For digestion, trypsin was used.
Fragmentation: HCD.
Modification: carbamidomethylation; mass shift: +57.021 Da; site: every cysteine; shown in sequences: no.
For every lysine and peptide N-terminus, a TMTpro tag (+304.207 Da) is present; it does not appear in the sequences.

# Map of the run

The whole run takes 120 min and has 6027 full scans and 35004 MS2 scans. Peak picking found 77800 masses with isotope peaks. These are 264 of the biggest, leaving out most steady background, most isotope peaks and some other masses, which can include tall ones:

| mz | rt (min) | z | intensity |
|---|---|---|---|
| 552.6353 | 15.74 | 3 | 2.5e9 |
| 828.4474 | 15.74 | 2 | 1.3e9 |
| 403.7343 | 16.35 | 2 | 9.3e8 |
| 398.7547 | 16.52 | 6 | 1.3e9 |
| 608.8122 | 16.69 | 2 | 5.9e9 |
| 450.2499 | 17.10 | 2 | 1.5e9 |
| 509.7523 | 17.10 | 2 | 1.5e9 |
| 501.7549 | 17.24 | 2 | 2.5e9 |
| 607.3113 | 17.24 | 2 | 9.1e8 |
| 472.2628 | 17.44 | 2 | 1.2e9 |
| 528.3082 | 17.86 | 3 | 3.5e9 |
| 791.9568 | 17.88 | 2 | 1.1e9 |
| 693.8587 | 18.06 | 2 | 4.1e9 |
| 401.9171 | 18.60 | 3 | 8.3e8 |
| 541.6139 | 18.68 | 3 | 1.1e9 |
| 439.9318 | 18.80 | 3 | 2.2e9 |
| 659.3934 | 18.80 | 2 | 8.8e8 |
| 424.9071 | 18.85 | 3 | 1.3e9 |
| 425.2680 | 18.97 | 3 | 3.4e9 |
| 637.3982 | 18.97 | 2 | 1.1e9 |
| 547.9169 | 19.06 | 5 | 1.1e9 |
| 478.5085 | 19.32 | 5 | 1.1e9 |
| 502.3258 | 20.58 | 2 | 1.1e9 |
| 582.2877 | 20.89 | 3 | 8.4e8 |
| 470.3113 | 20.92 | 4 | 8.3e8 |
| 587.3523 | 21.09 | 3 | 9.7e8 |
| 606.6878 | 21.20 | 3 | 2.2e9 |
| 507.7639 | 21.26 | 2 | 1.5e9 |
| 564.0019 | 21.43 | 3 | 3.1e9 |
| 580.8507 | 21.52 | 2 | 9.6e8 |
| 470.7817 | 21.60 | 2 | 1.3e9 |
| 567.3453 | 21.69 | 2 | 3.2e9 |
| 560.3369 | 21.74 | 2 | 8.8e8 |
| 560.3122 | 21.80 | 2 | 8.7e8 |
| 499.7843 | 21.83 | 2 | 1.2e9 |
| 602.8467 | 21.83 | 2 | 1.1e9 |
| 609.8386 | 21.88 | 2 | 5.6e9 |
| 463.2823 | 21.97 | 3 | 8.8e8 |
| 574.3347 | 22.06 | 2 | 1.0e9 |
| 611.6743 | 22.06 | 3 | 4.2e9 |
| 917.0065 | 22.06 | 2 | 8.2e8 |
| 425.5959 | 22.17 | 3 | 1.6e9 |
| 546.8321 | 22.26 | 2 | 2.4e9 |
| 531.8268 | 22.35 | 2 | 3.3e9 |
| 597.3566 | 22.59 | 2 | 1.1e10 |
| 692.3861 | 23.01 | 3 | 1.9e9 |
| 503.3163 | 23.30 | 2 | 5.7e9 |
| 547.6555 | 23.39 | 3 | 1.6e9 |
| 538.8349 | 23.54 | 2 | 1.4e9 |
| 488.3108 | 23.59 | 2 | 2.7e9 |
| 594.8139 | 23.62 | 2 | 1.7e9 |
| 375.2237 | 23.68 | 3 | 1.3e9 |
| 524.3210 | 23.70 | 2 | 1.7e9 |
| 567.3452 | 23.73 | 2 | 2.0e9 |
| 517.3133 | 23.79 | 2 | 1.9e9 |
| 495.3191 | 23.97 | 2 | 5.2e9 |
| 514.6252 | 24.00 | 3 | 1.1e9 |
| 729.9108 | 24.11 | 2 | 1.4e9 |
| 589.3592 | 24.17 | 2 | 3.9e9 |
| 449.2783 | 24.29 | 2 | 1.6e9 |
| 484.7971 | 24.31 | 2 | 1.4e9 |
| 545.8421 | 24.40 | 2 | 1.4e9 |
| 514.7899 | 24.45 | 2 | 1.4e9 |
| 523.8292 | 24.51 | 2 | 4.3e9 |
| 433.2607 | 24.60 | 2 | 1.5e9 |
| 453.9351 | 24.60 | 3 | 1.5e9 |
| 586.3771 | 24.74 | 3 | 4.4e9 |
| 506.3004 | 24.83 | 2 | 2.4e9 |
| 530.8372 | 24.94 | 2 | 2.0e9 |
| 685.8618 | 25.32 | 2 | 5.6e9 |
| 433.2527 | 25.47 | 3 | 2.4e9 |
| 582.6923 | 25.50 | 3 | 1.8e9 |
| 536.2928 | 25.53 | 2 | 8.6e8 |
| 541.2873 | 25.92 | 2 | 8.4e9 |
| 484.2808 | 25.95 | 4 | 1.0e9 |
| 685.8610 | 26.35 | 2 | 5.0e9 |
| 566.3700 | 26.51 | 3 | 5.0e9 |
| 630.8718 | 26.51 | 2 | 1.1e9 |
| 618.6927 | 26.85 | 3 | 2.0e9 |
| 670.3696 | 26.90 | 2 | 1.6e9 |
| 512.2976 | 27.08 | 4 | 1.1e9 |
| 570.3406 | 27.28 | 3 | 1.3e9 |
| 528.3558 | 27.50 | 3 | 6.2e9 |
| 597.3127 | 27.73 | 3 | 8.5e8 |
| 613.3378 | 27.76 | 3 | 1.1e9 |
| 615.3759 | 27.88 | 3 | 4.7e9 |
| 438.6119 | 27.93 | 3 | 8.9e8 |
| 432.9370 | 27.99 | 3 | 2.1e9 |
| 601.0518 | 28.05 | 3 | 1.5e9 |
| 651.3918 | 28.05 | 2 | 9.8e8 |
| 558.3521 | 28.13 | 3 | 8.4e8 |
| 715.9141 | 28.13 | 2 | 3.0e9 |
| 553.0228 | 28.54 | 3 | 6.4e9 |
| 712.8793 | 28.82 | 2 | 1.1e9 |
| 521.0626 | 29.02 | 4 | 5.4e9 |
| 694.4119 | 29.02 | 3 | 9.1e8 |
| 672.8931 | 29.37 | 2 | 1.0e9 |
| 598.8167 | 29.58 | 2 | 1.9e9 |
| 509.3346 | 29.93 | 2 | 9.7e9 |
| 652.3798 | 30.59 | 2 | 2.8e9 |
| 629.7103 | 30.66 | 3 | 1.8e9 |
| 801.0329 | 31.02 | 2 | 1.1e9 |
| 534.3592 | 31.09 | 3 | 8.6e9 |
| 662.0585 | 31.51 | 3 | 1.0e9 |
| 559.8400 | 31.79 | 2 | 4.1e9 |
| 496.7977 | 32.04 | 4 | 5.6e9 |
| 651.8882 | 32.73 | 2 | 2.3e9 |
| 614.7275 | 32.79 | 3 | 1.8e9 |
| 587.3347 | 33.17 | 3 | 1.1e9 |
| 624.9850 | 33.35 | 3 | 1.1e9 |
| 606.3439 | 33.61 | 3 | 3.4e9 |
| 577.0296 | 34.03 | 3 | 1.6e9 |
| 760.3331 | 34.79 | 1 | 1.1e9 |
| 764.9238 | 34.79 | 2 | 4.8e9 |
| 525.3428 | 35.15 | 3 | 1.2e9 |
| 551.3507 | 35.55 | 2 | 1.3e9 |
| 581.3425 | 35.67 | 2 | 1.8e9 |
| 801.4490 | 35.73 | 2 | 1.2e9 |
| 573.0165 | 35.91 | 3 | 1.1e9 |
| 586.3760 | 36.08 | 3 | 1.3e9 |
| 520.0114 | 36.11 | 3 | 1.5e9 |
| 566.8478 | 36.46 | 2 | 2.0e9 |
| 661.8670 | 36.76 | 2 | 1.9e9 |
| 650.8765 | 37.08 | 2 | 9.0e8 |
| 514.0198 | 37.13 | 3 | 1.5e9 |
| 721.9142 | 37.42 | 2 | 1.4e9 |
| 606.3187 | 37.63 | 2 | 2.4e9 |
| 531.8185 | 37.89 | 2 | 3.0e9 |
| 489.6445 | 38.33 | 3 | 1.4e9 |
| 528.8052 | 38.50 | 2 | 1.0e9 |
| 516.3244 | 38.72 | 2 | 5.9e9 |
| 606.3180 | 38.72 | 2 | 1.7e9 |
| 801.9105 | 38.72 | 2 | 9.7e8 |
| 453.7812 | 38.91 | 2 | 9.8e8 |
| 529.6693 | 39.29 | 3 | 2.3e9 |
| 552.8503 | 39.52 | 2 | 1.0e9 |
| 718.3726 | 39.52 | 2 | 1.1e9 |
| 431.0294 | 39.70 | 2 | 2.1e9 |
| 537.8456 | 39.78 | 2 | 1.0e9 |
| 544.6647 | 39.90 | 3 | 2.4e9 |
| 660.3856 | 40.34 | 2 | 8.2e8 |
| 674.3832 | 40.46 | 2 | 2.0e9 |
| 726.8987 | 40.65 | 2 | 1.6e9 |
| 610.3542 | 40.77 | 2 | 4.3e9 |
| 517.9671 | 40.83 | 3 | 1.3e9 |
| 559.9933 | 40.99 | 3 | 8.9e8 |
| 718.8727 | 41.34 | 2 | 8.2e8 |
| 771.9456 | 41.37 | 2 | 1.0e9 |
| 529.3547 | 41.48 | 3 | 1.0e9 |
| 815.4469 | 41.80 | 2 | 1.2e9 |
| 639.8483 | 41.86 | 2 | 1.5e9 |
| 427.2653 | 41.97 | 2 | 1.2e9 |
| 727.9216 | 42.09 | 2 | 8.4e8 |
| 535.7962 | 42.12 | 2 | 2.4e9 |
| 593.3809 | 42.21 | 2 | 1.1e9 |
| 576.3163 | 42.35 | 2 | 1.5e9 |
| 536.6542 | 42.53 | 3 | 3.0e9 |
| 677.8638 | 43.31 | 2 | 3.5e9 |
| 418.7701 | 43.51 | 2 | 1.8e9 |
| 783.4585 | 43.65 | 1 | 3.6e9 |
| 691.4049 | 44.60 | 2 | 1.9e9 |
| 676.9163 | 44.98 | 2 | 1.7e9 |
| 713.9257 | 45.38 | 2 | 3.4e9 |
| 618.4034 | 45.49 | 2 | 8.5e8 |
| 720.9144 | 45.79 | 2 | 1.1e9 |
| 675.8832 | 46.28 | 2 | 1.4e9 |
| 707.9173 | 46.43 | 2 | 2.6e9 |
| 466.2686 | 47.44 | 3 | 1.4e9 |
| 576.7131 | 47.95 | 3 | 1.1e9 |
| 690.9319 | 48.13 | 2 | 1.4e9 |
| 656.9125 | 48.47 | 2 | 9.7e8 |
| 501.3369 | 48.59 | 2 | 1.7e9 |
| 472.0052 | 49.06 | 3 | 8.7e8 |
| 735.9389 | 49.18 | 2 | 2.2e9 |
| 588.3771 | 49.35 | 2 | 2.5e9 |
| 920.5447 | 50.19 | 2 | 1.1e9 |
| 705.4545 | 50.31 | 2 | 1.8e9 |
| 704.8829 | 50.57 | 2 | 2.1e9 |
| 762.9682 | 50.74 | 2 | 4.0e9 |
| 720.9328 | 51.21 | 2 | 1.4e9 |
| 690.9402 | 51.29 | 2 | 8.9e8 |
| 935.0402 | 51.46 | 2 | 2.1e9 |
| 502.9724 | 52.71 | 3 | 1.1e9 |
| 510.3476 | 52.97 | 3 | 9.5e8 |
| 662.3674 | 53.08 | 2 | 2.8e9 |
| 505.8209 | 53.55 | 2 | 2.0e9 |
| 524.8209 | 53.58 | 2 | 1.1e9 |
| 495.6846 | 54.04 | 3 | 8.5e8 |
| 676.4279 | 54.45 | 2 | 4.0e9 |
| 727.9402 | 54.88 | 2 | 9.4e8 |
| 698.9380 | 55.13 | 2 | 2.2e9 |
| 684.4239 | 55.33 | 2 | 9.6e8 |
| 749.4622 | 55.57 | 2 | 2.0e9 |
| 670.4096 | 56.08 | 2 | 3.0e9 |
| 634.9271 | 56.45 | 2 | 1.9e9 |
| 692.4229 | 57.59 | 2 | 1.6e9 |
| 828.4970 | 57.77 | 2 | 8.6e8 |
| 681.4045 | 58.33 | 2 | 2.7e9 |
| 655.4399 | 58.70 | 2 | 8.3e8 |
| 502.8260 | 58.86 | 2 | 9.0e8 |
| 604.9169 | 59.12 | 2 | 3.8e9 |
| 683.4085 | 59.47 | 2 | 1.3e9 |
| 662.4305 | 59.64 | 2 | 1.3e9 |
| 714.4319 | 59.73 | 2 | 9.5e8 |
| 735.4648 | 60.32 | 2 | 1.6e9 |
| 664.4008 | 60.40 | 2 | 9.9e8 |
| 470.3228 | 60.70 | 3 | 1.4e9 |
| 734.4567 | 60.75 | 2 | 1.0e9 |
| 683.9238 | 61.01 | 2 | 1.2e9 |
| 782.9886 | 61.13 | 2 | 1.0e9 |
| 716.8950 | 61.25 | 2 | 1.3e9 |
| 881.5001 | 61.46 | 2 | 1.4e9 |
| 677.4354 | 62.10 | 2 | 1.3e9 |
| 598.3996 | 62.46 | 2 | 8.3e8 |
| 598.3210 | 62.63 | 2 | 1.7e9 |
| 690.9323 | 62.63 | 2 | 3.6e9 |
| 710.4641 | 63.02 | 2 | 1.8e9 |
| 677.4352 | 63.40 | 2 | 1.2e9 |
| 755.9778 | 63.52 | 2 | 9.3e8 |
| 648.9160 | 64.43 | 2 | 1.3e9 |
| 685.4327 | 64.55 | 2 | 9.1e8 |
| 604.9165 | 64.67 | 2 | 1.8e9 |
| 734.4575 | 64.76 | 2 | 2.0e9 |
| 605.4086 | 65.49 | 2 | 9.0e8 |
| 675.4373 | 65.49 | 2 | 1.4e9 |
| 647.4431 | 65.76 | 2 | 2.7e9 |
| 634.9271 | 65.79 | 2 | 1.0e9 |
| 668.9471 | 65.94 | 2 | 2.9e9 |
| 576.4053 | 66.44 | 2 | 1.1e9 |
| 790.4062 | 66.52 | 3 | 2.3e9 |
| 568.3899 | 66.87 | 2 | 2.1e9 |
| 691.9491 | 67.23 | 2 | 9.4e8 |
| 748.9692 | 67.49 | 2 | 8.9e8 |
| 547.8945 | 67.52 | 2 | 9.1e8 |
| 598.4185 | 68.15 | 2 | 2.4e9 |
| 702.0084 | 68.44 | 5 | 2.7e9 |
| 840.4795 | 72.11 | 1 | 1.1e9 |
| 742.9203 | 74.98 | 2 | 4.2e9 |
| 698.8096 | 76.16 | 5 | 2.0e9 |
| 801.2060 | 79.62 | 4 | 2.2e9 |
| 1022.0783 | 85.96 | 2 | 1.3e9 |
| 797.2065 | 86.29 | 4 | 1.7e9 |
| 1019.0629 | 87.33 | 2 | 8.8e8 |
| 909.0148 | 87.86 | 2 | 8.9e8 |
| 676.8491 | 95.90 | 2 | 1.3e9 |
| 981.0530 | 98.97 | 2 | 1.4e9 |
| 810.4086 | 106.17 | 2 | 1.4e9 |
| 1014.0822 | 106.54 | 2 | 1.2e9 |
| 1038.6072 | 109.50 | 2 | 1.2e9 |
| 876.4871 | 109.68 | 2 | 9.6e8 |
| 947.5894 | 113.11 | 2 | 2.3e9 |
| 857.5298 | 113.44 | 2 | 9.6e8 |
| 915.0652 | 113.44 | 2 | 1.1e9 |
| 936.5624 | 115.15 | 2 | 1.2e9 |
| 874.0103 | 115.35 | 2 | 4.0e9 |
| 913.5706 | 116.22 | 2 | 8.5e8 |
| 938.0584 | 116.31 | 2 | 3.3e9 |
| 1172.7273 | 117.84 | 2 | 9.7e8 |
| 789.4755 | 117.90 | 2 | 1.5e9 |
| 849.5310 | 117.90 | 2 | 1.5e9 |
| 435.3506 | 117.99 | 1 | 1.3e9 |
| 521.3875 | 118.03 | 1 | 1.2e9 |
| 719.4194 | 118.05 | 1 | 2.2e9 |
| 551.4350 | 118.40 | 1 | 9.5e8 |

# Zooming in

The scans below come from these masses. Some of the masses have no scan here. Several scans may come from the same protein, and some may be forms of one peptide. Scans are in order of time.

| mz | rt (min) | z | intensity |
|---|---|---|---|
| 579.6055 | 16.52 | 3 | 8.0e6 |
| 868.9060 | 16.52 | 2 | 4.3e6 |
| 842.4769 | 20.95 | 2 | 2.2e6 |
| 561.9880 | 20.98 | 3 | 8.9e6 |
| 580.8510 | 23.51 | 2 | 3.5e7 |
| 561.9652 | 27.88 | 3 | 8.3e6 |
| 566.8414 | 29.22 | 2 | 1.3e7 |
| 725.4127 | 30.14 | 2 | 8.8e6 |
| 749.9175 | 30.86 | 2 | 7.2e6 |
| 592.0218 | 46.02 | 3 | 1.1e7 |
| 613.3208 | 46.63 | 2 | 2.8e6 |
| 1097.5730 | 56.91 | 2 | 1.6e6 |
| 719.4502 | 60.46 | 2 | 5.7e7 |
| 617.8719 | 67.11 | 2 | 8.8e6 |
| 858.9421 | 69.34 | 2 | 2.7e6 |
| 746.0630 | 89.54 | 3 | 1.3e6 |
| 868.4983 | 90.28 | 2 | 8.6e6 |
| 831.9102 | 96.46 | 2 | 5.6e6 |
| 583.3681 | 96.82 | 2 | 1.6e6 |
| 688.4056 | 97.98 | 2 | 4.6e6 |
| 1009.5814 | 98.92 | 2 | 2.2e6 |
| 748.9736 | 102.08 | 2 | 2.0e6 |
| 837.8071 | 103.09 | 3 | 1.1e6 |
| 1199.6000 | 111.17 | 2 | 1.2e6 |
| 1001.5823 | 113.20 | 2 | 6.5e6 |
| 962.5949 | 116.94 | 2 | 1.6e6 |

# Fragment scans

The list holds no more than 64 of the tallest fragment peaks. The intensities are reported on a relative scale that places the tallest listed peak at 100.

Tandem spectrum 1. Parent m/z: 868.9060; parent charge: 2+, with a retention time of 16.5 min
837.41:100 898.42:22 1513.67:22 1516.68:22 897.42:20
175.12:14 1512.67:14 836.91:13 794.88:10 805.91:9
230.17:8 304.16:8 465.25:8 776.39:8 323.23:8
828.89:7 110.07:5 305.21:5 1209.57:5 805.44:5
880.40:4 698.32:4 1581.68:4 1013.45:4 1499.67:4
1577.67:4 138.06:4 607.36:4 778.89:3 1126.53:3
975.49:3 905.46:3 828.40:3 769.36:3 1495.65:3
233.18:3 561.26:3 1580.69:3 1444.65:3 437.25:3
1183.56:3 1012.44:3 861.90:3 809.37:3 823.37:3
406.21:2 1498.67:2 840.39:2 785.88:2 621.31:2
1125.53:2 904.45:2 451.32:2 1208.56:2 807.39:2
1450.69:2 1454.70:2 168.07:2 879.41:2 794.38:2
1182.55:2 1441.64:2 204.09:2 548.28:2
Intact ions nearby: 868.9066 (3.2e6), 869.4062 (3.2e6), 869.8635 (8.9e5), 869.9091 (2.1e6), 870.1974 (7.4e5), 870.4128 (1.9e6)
Ranked matches: {"CM[Oxidation]IDQAHQEER": "confident, 99%"}
From: Eukaryotic translation initiation factor 3 subunit K (EIF3K, Q9UBQ5)
Annotation:
175.12,y1
304.16,y2
561.26,y4
698.32,y5
769.36,y6
897.42,y7
1012.44,y8
1125.53,y9
465.25,b1
840.39,b4
879.41,y7-H2O
880.40,y7-NH3
1208.56,y10-CH4SO
548.28,b2-CH4SO
776.39,b4-CH4SO
904.45,b5-CH4SO
975.49,b6-CH4SO
437.25,a1
836.91,precursor-CH4SO(2+)
110.07,imm(H)
305.21,cleaved tag
898.42,y7 iso1

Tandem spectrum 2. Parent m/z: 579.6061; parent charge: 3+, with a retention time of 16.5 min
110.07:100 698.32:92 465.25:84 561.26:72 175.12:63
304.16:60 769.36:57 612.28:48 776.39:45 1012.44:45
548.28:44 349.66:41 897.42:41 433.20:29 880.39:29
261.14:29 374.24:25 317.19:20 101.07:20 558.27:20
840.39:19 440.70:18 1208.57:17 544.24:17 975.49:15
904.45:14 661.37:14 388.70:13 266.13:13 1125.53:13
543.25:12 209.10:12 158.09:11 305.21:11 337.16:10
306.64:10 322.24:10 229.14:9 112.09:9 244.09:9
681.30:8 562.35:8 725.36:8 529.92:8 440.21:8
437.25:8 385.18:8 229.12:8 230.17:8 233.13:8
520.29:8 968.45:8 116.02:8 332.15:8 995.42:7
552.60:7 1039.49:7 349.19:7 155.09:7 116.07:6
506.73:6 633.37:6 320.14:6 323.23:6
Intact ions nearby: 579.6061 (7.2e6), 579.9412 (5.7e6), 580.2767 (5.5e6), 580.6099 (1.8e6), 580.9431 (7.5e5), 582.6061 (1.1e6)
The same neutral mass as scan 1, at another charge and at about the same time. Shared peaks include scan 1's y1, y2, y4, y5, y6, y7, y8 and y9.
Ranked matches: {"CM[Oxidation]IDQAHQEER": "confident, 99%"}
From: Eukaryotic translation initiation factor 3 subunit K (EIF3K, Q9UBQ5)
Annotation:
175.12,y1
304.16,y2
433.20,y3
561.26,y4
698.32,y5
349.66,y5(2+)
769.36,y6
385.18,y6(2+)
897.42,y7
1012.44,y8
506.73,y8(2+)
1125.53,y9
465.25,b1
612.28,b2
725.36,b3
840.39,b4
968.45,b5
1039.49,b6
158.09,y1-NH3
543.25,y4-H2O
544.24,y4-NH3
681.30,y5-NH3
880.39,y7-NH3
440.21,y7-H2O(2+)
440.70,y7-NH3(2+)
995.42,y8-NH3
1208.57,y10-CH4SO
548.28,b2-CH4SO
661.37,b3-CH4SO
776.39,b4-CH4SO
904.45,b5-CH4SO
975.49,b6-CH4SO
437.25,a1
558.27,precursor-CH4SO(3+)
209.10,internal-AH
229.12,internal-ID
244.09,internal-DQ
266.13,internal-HQ
337.16,internal-QAH
101.07,imm(Q)
110.07,imm(H)
112.09,imm(R-NH3)
305.21,cleaved tag

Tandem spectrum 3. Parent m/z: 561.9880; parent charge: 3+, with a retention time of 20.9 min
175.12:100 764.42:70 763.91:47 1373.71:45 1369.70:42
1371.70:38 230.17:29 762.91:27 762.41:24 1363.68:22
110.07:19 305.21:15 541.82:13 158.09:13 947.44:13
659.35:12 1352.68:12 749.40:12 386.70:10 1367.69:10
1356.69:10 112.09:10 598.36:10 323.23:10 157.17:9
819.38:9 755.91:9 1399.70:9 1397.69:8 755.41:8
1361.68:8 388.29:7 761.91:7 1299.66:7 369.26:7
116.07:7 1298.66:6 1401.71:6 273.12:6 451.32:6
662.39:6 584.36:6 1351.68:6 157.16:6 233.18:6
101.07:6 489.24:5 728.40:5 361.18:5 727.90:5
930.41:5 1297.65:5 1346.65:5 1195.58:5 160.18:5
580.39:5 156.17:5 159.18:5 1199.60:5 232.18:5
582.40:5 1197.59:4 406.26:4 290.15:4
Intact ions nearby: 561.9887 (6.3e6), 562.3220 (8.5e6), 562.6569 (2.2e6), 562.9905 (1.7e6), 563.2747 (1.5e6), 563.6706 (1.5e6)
Ranked matches: {"KQCGLQADR": "confident, 99%"}
From: E3 SUMO-protein ligase NSE2 (NSMCE2, Q96MF7)
Annotation:
175.12,y1
290.15,y2
361.18,y3
489.24,y4
659.35,y6
819.38,y7
947.44,y8
369.26,b1(2+)
541.82,b4(2+)
598.36,b5(2+)
662.39,b6(2+)
158.09,y1-NH3
273.12,y2-NH3
930.41,y8-NH3
101.07,imm(Q)
112.09,imm(R-NH3)
305.21,cleaved tag

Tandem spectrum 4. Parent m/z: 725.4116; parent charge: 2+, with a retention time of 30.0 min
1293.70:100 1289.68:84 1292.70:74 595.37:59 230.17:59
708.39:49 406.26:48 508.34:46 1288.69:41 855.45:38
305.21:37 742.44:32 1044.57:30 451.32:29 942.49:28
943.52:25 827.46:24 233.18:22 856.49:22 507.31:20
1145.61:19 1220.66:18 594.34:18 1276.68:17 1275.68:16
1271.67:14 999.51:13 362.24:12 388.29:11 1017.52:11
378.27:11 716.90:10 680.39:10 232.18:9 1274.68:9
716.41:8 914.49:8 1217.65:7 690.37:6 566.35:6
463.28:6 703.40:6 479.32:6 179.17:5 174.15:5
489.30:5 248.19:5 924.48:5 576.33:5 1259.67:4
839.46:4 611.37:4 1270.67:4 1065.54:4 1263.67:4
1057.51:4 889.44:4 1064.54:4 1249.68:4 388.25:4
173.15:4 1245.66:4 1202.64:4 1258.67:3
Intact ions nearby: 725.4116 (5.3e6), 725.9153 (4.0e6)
Ranked matches: {"TTSNFSGK": "confident, 99%"}
From: Ribosome quality control complex subunit NEMF (NEMF, O60524)
Annotation:
451.32,y1
508.34,y2
595.37,y3
742.44,y4
856.49,y5
943.52,y6
1044.57,y7
406.26,b1
507.31,b2
594.34,b3
708.39,b4
855.45,b5
942.49,b6
999.51,b7
839.46,y5-NH3
489.30,b2-H2O
576.33,b3-H2O
690.37,b4-H2O
924.48,b6-H2O
378.27,a1
479.32,a2
566.35,a3
680.39,a4
827.46,a5
914.49,a6
716.41,precursor-H2O(2+)
716.90,precursor-NH3(2+)
305.21,cleaved tag

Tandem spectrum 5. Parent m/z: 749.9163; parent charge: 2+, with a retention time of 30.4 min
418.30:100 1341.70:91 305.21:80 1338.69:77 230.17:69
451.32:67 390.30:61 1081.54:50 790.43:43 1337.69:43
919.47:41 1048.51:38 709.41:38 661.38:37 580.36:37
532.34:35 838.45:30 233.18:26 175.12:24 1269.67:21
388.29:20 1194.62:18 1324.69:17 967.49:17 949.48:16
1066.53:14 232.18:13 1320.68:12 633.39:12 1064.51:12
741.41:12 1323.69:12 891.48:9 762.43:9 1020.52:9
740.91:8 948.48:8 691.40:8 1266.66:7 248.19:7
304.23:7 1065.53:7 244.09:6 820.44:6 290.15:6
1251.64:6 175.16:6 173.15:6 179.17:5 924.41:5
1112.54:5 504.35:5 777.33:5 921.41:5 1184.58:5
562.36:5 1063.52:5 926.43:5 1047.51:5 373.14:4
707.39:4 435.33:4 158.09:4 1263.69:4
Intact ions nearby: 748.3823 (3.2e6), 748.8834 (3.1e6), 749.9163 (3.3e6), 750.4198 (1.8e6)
Ranked matches: {"INEEEEK": "confident, 99%"}
From: Protein SREK1IP1 (SREK1IP1, Q8N9Q2)
Annotation:
451.32,y1
580.36,y2
709.41,y3
838.45,y4
967.49,y5
1081.54,y6
418.30,b1
532.34,b2
661.38,b3
790.43,b4
919.47,b5
1048.51,b6
562.36,y2-H2O
691.40,y3-H2O
820.44,y4-H2O
949.48,y5-H2O
1063.52,y6-H2O
1064.51,y6-NH3
390.30,a1
504.35,a2
633.39,a3
762.43,a4
891.48,a5
1020.52,a6
740.91,precursor-H2O(2+)
741.41,precursor-NH3(2+)
244.09,internal-NE
373.14,internal-NEE
305.21,cleaved tag

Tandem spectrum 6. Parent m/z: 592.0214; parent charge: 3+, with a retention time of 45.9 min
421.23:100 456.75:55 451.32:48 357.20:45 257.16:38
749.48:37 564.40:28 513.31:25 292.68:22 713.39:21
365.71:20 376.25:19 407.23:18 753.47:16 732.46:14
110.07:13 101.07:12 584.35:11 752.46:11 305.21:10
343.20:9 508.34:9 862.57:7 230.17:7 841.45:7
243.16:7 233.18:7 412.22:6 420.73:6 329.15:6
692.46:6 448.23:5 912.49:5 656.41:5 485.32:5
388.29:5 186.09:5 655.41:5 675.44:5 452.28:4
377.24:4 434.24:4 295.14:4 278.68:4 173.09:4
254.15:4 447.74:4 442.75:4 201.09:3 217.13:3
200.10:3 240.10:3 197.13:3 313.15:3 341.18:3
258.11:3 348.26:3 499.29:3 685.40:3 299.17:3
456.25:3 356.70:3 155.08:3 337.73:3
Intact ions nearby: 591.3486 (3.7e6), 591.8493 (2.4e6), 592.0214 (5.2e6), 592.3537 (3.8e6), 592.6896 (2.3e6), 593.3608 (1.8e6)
Ranked matches: {"AHAEQAIGQLK": "confident, 99%"}
From: Bile acid-CoA:amino acid N-acyltransferase (BAAT, Q14032)
Annotation:
451.32,y1
564.40,y2
692.46,y3
749.48,y4
862.57,y5
376.25,b1
513.31,b2
257.16,b2(2+)
584.35,b3
292.68,b3(2+)
713.39,b4
357.20,b4(2+)
841.45,b5
421.23,b5(2+)
912.49,b6
456.75,b6(2+)
675.44,y3-NH3
732.46,y4-NH3
412.22,b5-H2O(2+)
447.74,b6-H2O(2+)
448.23,b6-NH3(2+)
348.26,a1
485.32,a2
685.40,a4
173.09,internal-AE-CO
186.09,internal-GQ
200.10,internal-QA
201.09,internal-AE
240.10,internal-EQ-H2O
258.11,internal-EQ
299.17,internal-IGQ
329.15,internal-AEQ
101.07,imm(Q)
110.07,imm(H)
305.21,cleaved tag

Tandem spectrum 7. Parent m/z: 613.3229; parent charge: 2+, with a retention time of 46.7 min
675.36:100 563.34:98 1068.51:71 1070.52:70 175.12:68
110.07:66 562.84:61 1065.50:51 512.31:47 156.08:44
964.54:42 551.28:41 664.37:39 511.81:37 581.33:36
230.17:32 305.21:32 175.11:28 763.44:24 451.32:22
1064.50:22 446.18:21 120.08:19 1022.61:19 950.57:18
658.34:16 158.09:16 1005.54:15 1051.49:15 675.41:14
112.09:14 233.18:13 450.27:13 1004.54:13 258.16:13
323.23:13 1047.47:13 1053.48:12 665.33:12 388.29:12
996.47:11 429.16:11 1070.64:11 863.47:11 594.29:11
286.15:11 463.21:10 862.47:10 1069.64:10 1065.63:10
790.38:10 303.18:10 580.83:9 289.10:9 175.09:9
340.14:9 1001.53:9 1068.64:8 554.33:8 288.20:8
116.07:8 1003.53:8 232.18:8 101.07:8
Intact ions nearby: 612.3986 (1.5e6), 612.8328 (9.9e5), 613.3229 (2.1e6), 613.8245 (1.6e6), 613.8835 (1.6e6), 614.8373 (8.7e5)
Ranked matches: {"MDLVCQR": "confident, 99%"}
From: F-box only protein 28 (FBXO28, Q9NVF7)
Annotation:
175.12,y1
303.18,y2
463.21,y3
675.36,y5
790.38,y6
551.28,b2
664.37,b3
763.44,b4
158.09,y1-NH3
286.15,y2-NH3
446.18,y3-NH3
658.34,y5-NH3
101.07,imm(Q)
112.09,imm(R-NH3)
305.21,cleaved tag

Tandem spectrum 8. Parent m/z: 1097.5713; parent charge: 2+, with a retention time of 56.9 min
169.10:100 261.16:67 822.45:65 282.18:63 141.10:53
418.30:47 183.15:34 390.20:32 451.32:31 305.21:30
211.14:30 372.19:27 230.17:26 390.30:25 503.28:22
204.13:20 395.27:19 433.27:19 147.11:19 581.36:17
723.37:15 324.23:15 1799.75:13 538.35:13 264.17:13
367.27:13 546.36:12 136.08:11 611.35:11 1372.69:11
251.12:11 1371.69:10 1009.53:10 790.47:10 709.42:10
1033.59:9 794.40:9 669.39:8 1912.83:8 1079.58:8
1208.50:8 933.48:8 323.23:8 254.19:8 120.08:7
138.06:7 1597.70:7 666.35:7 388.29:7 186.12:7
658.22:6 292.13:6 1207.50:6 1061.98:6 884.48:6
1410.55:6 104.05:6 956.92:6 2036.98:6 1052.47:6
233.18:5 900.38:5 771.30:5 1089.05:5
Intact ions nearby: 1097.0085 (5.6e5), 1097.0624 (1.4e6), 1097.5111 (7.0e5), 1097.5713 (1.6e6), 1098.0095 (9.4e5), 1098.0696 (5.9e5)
Ranked matches: {"IYQNGESFQPNCK as its M+1 isotope": "confident, 99%"}
From: CCN family member 1 (CCN1, O00622)
Annotation:
451.32,y1
611.35,y2
822.45,y4
418.30,b1
581.36,b2
709.42,b3
1009.53,b6
1371.69,b9
933.48,y5-NH3
390.30,a1
120.08,imm(F)
136.08,imm(Y)
305.21,cleaved tag
1372.69,b9 iso1

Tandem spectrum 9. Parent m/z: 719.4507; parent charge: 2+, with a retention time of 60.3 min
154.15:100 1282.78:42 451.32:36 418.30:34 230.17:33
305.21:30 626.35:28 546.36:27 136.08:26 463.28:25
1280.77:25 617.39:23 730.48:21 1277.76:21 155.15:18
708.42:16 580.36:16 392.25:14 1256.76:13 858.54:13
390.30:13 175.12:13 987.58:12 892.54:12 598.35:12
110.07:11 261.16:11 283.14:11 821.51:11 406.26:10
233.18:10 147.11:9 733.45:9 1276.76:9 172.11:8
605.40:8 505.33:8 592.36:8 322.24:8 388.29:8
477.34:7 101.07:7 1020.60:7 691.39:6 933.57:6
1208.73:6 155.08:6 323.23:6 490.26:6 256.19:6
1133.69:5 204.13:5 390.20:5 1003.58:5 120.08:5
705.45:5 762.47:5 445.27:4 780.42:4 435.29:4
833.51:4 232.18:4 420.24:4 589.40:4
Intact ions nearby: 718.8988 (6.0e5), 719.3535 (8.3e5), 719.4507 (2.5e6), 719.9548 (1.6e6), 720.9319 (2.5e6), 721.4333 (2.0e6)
Ranked matches: {"LQALQEK": "confident, 99%"}
From: Protein SREK1IP1 (SREK1IP1, Q8N9Q2)
Annotation:
451.32,y1
580.36,y2
708.42,y3
821.51,y4
892.54,y5
1020.60,y6
418.30,b1
546.36,b2
617.39,b3
730.48,b4
858.54,b5
987.58,b6
691.39,y3-NH3
1003.58,y6-NH3
390.30,a1
589.40,a3
101.07,imm(Q)
305.21,cleaved tag

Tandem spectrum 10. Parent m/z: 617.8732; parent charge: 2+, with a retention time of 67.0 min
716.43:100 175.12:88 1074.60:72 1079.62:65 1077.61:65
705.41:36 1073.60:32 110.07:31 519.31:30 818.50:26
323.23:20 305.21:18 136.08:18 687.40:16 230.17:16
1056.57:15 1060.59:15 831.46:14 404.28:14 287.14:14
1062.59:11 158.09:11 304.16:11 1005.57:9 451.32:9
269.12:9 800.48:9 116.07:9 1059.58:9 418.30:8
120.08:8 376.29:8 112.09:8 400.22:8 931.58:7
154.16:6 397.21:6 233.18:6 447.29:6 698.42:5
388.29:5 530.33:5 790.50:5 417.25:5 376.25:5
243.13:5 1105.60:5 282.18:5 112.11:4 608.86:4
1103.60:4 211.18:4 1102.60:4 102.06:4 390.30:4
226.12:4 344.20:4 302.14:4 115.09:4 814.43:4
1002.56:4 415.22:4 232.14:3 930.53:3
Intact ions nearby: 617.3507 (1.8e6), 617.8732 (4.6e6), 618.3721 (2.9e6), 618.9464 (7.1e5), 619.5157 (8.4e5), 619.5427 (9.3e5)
Ranked matches: {"VDVSLIER": "confident, 99%"}
From: Vacuolar protein sorting-associated protein 53 homolog (VPS53, Q5VIR6)
Annotation:
175.12,y1
304.16,y2
417.25,y3
530.33,y4
716.43,y6
831.46,y7
404.28,b1
519.31,b2
705.41,b4
818.50,b5
931.58,b6
158.09,y1-NH3
287.14,y2-NH3
400.22,y3-NH3
698.42,y6-H2O
814.43,y7-NH3
687.40,b4-H2O
800.48,b5-H2O
376.29,a1
790.50,a5
608.86,precursor-H2O(2+)
243.13,internal-IE
302.14,internal-DVS
415.22,internal-DVSL
102.06,imm(E)
112.09,imm(R-NH3)
305.21,cleaved tag

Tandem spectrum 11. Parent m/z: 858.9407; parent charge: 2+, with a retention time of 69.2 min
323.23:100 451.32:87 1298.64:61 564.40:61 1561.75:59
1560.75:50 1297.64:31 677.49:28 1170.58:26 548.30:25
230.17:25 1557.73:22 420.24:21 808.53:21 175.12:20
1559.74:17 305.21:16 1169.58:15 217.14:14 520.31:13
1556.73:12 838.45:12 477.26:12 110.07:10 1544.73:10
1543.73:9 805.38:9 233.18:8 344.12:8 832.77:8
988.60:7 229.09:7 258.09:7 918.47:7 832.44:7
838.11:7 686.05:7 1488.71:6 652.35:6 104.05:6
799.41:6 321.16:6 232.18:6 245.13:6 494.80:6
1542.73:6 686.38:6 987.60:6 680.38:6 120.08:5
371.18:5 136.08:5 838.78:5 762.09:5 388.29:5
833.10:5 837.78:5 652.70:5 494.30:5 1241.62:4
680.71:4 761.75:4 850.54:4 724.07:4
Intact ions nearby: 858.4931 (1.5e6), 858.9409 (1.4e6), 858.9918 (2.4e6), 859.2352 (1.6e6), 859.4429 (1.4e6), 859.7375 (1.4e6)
Ranked matches: {"DGAPCIFGGTVYR": "confident, 99%"}
From: CCN family member 2 (CCN2, P29279)
Annotation:
175.12,y1
799.41,y7
1169.58,y10
1297.64,y12
420.24,b1
477.26,b2
548.30,b3
805.38,b5
918.47,b6
321.16,y2-NH3
520.31,a3
120.08,imm(F)
136.08,imm(Y)
305.21,cleaved tag

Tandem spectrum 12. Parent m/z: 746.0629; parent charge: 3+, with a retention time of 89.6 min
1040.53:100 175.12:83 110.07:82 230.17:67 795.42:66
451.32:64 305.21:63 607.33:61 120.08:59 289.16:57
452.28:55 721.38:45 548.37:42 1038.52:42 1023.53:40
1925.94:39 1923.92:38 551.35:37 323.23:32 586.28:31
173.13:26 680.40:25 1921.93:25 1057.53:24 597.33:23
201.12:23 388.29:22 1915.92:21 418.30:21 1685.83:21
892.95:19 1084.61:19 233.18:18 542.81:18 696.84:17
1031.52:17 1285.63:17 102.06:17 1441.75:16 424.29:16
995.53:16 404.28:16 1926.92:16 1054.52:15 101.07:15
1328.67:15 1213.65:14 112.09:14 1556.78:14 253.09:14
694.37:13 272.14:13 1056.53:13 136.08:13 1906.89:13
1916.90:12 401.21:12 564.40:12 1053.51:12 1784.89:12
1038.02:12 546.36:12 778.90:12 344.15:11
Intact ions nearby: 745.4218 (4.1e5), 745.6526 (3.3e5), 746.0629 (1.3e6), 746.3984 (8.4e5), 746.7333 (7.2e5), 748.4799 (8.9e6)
Ranked matches: no reliable match

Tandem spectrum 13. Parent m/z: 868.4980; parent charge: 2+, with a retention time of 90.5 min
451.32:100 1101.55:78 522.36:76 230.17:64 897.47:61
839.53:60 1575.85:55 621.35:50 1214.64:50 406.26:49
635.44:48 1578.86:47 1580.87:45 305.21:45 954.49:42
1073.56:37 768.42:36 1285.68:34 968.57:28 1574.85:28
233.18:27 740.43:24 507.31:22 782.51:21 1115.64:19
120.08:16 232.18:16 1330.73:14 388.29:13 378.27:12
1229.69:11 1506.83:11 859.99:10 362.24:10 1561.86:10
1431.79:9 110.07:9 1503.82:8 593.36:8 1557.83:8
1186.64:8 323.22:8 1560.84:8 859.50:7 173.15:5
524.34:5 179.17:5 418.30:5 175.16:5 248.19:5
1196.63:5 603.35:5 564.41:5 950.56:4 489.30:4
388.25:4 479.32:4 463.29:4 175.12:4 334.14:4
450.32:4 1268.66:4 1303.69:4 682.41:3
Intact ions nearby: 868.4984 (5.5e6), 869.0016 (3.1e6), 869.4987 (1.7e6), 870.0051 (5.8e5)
Ranked matches: {"TTNFEGFLAK": "confident, 99%"}
From: Vacuolar protein sorting-associated protein 53 homolog (VPS53, Q5VIR6)
Annotation:
451.32,y1
522.36,y2
635.44,y3
782.51,y4
839.53,y5
968.57,y6
1115.64,y7
1229.69,y8
1330.73,y9
406.26,b1
507.31,b2
621.35,b3
768.42,b4
897.47,b5
954.49,b6
1101.55,b7
1214.64,b8
1285.68,b9
950.56,y6-H2O
489.30,b2-H2O
603.35,b3-H2O
1196.63,b8-H2O
1268.66,b9-NH3
378.27,a1
479.32,a2
593.36,a3
740.43,a4
1073.56,a7
1186.64,a8
859.50,precursor-H2O(2+)
859.99,precursor-NH3(2+)
334.14,internal-FEG
120.08,imm(F)
305.21,cleaved tag

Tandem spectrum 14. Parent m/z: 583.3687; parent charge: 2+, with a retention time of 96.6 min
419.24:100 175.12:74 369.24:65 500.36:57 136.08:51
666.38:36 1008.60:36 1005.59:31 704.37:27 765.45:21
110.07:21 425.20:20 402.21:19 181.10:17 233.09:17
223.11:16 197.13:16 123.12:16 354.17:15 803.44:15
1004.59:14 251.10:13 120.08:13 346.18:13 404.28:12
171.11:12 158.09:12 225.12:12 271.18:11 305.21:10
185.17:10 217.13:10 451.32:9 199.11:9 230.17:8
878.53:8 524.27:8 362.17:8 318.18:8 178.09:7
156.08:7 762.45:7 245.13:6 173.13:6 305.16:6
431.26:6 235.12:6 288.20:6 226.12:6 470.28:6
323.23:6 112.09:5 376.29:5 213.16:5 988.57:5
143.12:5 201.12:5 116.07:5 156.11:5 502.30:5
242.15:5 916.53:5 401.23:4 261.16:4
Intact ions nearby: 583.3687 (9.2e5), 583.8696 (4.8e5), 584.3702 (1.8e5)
Ranked matches: {"VFDVIIR": "confident, 98%"}
From: Histidine--tRNA ligase, cytoplasmic (HARS1, P12081)
Annotation:
175.12,y1
288.20,y2
500.36,y4
762.45,y6
404.28,b1
666.38,b3
765.45,b4
878.53,b5
158.09,y1-NH3
271.18,y2-NH3
376.29,a1
362.17,internal-FDV
112.09,imm(R-NH3)
120.08,imm(F)
305.21,cleaved tag

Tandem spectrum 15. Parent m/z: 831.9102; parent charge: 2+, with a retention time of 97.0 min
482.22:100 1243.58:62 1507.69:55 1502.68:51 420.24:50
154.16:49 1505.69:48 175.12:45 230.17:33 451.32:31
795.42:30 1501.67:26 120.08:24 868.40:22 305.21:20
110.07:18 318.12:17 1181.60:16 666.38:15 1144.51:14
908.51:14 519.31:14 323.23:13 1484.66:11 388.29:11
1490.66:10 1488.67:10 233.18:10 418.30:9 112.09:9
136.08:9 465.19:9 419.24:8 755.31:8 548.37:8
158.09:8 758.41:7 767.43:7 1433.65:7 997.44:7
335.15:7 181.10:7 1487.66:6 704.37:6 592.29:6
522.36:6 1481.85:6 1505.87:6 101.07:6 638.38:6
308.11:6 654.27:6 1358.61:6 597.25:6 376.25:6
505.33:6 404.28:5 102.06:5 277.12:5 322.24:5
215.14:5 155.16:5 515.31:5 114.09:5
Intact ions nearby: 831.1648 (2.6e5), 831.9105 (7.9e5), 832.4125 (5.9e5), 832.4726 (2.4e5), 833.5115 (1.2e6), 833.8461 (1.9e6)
Ranked matches: {"DVFELTGDFCR": "confident, 99%"}
From: CXXC-type zinc finger protein 1 (CXXC1, Q9P0U4)
Annotation:
175.12,y1
335.15,y2
482.22,y3
597.25,y4
654.27,y5
755.31,y6
868.40,y7
997.44,y8
1144.51,y9
1243.58,y10
420.24,b1
519.31,b2
666.38,b3
795.42,b4
908.51,b5
1181.60,b8
158.09,y1-NH3
318.12,y2-NH3
465.19,y3-NH3
638.38,a3
767.43,a4
215.14,internal-LT
277.12,internal-FE
308.11,internal-FC
102.06,imm(E)
112.09,imm(R-NH3)
120.08,imm(F)
305.21,cleaved tag

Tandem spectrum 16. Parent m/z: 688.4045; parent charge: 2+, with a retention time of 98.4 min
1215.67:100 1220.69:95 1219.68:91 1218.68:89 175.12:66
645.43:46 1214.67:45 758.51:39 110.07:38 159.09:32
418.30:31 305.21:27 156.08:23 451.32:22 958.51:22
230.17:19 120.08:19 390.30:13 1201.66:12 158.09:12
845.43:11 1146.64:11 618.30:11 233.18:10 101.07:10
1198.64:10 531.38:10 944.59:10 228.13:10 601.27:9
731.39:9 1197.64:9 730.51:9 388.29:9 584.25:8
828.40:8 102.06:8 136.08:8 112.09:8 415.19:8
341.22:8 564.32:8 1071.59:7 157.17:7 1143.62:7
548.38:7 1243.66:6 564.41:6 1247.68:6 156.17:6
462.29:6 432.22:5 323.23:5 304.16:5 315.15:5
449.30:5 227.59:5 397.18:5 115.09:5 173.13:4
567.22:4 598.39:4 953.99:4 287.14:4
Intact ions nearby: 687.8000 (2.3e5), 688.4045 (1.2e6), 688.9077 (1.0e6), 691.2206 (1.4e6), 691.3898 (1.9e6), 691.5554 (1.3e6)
Ranked matches: {"LLNIWQER": "confident, 99%"}
From: Regulation of nuclear pre-mRNA domain-containing protein 1B (RPRD1B, Q9NQG5)
Annotation:
175.12,y1
304.16,y2
432.22,y3
618.30,y4
731.39,y5
845.43,y6
958.51,y7
418.30,b1
531.38,b2
645.43,b3
758.51,b4
944.59,b5
158.09,y1-NH3
287.14,y2-NH3
415.19,y3-NH3
601.27,y4-NH3
828.40,y6-NH3
390.30,a1
730.51,a4
341.22,internal-LNI
101.07,imm(Q)
102.06,imm(E)
112.09,imm(R-NH3)
159.09,imm(W)
305.21,cleaved tag

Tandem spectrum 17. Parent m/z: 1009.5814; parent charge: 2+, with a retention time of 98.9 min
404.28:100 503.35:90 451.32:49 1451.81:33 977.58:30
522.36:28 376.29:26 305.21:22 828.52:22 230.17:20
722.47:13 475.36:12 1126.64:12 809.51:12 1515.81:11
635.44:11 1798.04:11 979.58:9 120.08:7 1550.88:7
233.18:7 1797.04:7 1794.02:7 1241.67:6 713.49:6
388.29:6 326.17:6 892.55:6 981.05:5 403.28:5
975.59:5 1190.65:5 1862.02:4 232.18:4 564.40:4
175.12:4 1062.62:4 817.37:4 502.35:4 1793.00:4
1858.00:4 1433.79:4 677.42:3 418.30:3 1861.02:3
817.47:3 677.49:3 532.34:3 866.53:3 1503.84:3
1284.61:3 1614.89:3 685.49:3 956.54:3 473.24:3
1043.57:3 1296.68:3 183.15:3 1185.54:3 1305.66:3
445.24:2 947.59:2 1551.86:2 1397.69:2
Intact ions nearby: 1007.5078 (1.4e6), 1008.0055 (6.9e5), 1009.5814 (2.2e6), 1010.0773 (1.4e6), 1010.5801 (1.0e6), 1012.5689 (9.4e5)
Ranked matches: {"VVPLDFSM[Oxidation]SSLAK": "confident, 99%"}
From: Mismatch repair endonuclease PMS2 (PMS2, P54278)
Annotation:
451.32,y1
522.36,y2
635.44,y3
722.47,y4
809.51,y5
956.54,y6
1043.57,y7
1190.65,y8
1305.66,y9
1515.81,y11
404.28,b1
503.35,b2
713.49,b4
828.52,b5
975.59,b6
1062.62,b7
1296.68,b9
892.55,y6-CH4SO
979.58,y7-CH4SO
1126.64,y8-CH4SO
1241.67,y9-CH4SO
1451.81,y11-CH4SO
1550.88,y12-CH4SO
1503.84,b12-CH4SO
376.29,a1
475.36,a2
685.49,a4
947.59,a6
977.58,precursor-CH4SO(2+)
326.17,internal-PLD
473.24,internal-PLDF
120.08,imm(F)
305.21,cleaved tag

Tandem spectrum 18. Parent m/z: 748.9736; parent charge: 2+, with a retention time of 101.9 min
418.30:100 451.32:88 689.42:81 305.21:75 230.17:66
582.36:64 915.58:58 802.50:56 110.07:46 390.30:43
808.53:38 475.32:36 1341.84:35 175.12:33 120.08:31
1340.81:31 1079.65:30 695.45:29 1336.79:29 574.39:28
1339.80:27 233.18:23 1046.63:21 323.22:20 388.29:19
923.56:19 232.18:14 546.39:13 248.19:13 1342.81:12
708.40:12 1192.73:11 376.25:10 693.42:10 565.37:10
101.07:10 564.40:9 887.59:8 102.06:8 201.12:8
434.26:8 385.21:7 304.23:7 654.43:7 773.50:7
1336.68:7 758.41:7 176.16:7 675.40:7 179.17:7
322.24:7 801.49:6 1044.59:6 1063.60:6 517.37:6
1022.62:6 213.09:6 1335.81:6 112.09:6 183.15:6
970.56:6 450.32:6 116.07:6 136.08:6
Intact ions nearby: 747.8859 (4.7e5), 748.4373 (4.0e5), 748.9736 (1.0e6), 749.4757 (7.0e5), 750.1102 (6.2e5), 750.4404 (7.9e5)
Ranked matches: {"IGVDLIMK": "confident, 99%"}
From: Eukaryotic translation initiation factor 3 subunit F (EIF3F, O00303)
Annotation:
451.32,y1
582.36,y2
695.45,y3
808.53,y4
923.56,y5
1022.62,y6
1079.65,y7
418.30,b1
475.32,b2
574.39,b3
689.42,b4
802.50,b5
915.58,b6
1046.63,b7
390.30,a1
546.39,a3
887.59,a6
385.21,internal-GVDL
305.21,cleaved tag

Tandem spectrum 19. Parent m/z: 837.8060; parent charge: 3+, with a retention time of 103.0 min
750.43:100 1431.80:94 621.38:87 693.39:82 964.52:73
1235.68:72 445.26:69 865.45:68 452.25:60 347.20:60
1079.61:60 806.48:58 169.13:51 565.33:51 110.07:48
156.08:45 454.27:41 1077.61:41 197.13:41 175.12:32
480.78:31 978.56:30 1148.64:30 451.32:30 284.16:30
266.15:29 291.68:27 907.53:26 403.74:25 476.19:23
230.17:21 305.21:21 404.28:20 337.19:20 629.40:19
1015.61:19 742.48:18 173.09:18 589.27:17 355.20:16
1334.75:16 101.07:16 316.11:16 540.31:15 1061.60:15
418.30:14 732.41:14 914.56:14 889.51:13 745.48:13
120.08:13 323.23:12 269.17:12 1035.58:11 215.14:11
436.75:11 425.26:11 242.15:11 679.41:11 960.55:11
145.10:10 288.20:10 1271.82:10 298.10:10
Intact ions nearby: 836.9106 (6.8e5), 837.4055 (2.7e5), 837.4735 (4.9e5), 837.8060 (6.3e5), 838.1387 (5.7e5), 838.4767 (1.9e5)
Ranked matches: {"M[Oxidation]IQLTATPVSALVDEPVHIR as its M+1 isotope": "confident, 99%"}
From: Bile acid-CoA:amino acid N-acyltransferase (BAAT, Q14032)
Annotation:
175.12,y1
288.20,y2
425.26,y3
621.38,y5
750.43,y6
865.45,y7
964.52,y8
1077.61,y9
1148.64,y10
1235.68,y11
1334.75,y12
1431.80,y13
452.25,b1
565.33,b2
693.39,b3
806.48,b4
907.53,b5
978.56,b6
1079.61,b7
732.41,y6-H2O
629.40,b3-CH4SO
742.48,b4-CH4SO
889.51,b5-H2O
914.56,b6-CH4SO
960.55,b6-H2O
1015.61,b7-CH4SO
1061.60,b7-H2O
145.10,internal-TA-CO
169.13,internal-PV-CO
173.09,internal-TA
197.13,internal-PV
215.14,internal-LT
242.15,internal-IQ
266.15,internal-PVS-H2O
284.16,internal-PVS
355.20,internal-PVSA
101.07,imm(Q)
110.07,imm(H)
305.21,cleaved tag

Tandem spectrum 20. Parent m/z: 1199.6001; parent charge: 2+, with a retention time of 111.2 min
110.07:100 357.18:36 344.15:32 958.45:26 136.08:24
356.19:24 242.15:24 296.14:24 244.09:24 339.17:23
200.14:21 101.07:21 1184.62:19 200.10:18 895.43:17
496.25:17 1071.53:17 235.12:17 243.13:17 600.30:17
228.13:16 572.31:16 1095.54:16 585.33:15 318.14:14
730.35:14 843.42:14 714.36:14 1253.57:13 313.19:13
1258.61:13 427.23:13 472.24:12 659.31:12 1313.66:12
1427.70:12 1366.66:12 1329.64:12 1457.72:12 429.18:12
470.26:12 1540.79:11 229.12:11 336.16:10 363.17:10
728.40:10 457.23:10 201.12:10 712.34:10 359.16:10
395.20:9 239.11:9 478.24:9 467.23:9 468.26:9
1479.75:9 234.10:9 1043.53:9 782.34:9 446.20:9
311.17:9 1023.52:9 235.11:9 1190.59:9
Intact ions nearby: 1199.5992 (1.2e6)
Ranked matches: unknown

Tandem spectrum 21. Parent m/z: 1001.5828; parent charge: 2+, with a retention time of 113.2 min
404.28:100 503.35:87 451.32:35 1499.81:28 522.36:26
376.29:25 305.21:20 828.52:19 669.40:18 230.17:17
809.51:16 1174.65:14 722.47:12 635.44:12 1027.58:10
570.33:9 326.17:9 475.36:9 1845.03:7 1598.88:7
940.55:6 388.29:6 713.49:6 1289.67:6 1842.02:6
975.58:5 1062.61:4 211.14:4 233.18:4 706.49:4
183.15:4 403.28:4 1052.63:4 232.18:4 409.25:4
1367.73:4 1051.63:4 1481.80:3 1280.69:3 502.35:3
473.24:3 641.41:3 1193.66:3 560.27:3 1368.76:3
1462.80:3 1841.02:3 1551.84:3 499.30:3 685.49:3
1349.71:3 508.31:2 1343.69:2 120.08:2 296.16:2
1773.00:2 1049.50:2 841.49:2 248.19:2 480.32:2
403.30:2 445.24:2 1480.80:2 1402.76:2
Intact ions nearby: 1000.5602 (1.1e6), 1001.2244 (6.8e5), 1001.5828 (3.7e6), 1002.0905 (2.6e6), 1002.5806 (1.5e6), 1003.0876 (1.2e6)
Compared with scan 17, the neutral mass is about 16.00 Da lighter. The peaks in common include scan 17's b5, b6, b7, y1, y2, y3, y4 and y5. Moved by the same mass: scan 17's b9 to 1280.69, y6 to 940.55, y7 to 1027.58, y8 to 1174.65, y9 to 1289.67.
Ranked matches: {"VVPLDFSMSSLAK": "confident, 99%"}
From: Mismatch repair endonuclease PMS2 (PMS2, P54278)
Annotation:
451.32,y1
522.36,y2
635.44,y3
722.47,y4
809.51,y5
940.55,y6
1027.58,y7
1174.65,y8
1289.67,y9
1402.76,y10
1499.81,y11
1598.88,y12
404.28,b1
503.35,b2
713.49,b4
828.52,b5
975.58,b6
1062.61,b7
1193.66,b8
1280.69,b9
1367.73,b10
1480.80,b11
1551.84,b12
1481.80,y11-H2O
1349.71,b10-H2O
1462.80,b11-H2O
376.29,a1
475.36,a2
685.49,a4
183.15,internal-PL-CO
211.14,internal-PL
326.17,internal-PLD
473.24,internal-PLDF
560.27,internal-PLDFS
120.08,imm(F)
305.21,cleaved tag

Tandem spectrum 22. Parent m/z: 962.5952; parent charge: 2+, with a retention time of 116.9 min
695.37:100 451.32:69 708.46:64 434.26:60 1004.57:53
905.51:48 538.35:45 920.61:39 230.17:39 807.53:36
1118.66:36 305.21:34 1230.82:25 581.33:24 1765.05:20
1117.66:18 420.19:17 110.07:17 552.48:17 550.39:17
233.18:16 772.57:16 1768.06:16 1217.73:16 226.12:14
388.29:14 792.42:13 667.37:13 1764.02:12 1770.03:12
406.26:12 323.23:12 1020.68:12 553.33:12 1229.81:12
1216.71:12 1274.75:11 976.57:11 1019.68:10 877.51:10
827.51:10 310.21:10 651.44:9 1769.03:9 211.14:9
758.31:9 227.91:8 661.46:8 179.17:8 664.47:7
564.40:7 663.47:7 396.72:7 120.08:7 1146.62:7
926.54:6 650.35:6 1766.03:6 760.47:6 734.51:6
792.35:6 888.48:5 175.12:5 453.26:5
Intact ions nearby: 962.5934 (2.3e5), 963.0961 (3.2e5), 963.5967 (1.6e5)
Ranked matches: {"EFNPLVIVGLSK": "confident, 99%"}
From: Coagulation factor V (F5, P12259)
Annotation:
451.32,y1
538.35,y2
651.44,y3
708.46,y4
807.53,y5
920.61,y6
1019.68,y7
1229.81,y9
434.26,b1
581.33,b2
695.37,b3
792.42,b4
905.51,b5
1004.57,b6
1117.66,b7
888.48,b5-NH3
406.26,a1
553.33,a2
667.37,a3
877.51,a5
976.57,a6
211.14,internal-PL
310.21,internal-PLV
120.08,imm(F)
305.21,cleaved tag
1020.68,y7 iso1

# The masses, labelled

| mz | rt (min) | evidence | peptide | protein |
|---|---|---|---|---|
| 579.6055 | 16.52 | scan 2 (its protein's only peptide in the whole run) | CM[Oxidation]IDQAHQEER | EIF3K (rests on one peptide) |
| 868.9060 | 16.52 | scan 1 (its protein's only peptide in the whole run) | CM[Oxidation]IDQAHQEER | EIF3K (rests on one peptide) |
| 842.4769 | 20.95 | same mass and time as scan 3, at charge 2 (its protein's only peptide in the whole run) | KQCGLQADR | NSMCE2 (rests on one peptide) |
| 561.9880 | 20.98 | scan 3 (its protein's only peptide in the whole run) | KQCGLQADR | NSMCE2 (rests on one peptide) |
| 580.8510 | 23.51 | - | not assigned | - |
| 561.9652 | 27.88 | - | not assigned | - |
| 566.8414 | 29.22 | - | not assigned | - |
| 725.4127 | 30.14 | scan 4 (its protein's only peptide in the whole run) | TTSNFSGK | NEMF (rests on one peptide) |
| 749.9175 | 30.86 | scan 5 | INEEEEK | SREK1IP1 |
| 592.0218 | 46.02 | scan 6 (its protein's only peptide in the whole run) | AHAEQAIGQLK | BAAT (rests on one peptide) |
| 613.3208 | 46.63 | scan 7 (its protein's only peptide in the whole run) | MDLVCQR | FBXO28 (rests on one peptide) |
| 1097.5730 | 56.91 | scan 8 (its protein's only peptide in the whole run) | IYQNGESFQPNCK as its M+1 isotope | CCN1 (rests on one peptide) |
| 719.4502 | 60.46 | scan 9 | LQALQEK | SREK1IP1 |
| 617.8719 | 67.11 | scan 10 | VDVSLIER | VPS53 |
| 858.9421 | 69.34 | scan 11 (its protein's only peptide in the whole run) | DGAPCIFGGTVYR | CCN2 (rests on one peptide) |
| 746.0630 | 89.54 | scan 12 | not assigned | - |
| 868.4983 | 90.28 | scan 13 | TTNFEGFLAK | VPS53 |
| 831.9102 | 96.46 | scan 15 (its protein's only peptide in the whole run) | DVFELTGDFCR | CXXC1 (rests on one peptide) |
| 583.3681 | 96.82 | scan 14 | VFDVIIR | HARS1 |
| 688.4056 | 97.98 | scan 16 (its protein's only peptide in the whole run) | LLNIWQER | RPRD1B (rests on one peptide) |
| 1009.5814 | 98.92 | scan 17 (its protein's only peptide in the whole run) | VVPLDFSM[Oxidation]SSLAK | PMS2 (rests on one peptide) |
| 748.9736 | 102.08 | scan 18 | IGVDLIMK | EIF3F |
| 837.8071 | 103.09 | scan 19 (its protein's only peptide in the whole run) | M[Oxidation]IQLTATPVSALVDEPVHIR as its M+1 isotope | BAAT (rests on one peptide) |
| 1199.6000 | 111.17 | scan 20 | not assigned | - |
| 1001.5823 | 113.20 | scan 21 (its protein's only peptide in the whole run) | VVPLDFSMSSLAK | PMS2 (rests on one peptide) |
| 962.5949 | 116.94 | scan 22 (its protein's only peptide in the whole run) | EFNPLVIVGLSK | F5 (rests on one peptide) |

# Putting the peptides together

- Scans 5 and 9: 2 peptides of Protein SREK1IP1 (SREK1IP1, Q8N9Q2). These scans cover residues 62-68 and 70-76 of its 155 residues.
- Scans 6 and 19: 2 peptides of Bile acid-CoA:amino acid N-acyltransferase (BAAT, Q14032). These scans cover residues 1-20 and 335-345 of its 418 residues.
- Scans 10 and 13: 2 peptides of Vacuolar protein sorting-associated protein 53 homolog (VPS53, Q5VIR6). These scans cover residues 351-360 and 577-584 of its 832 residues.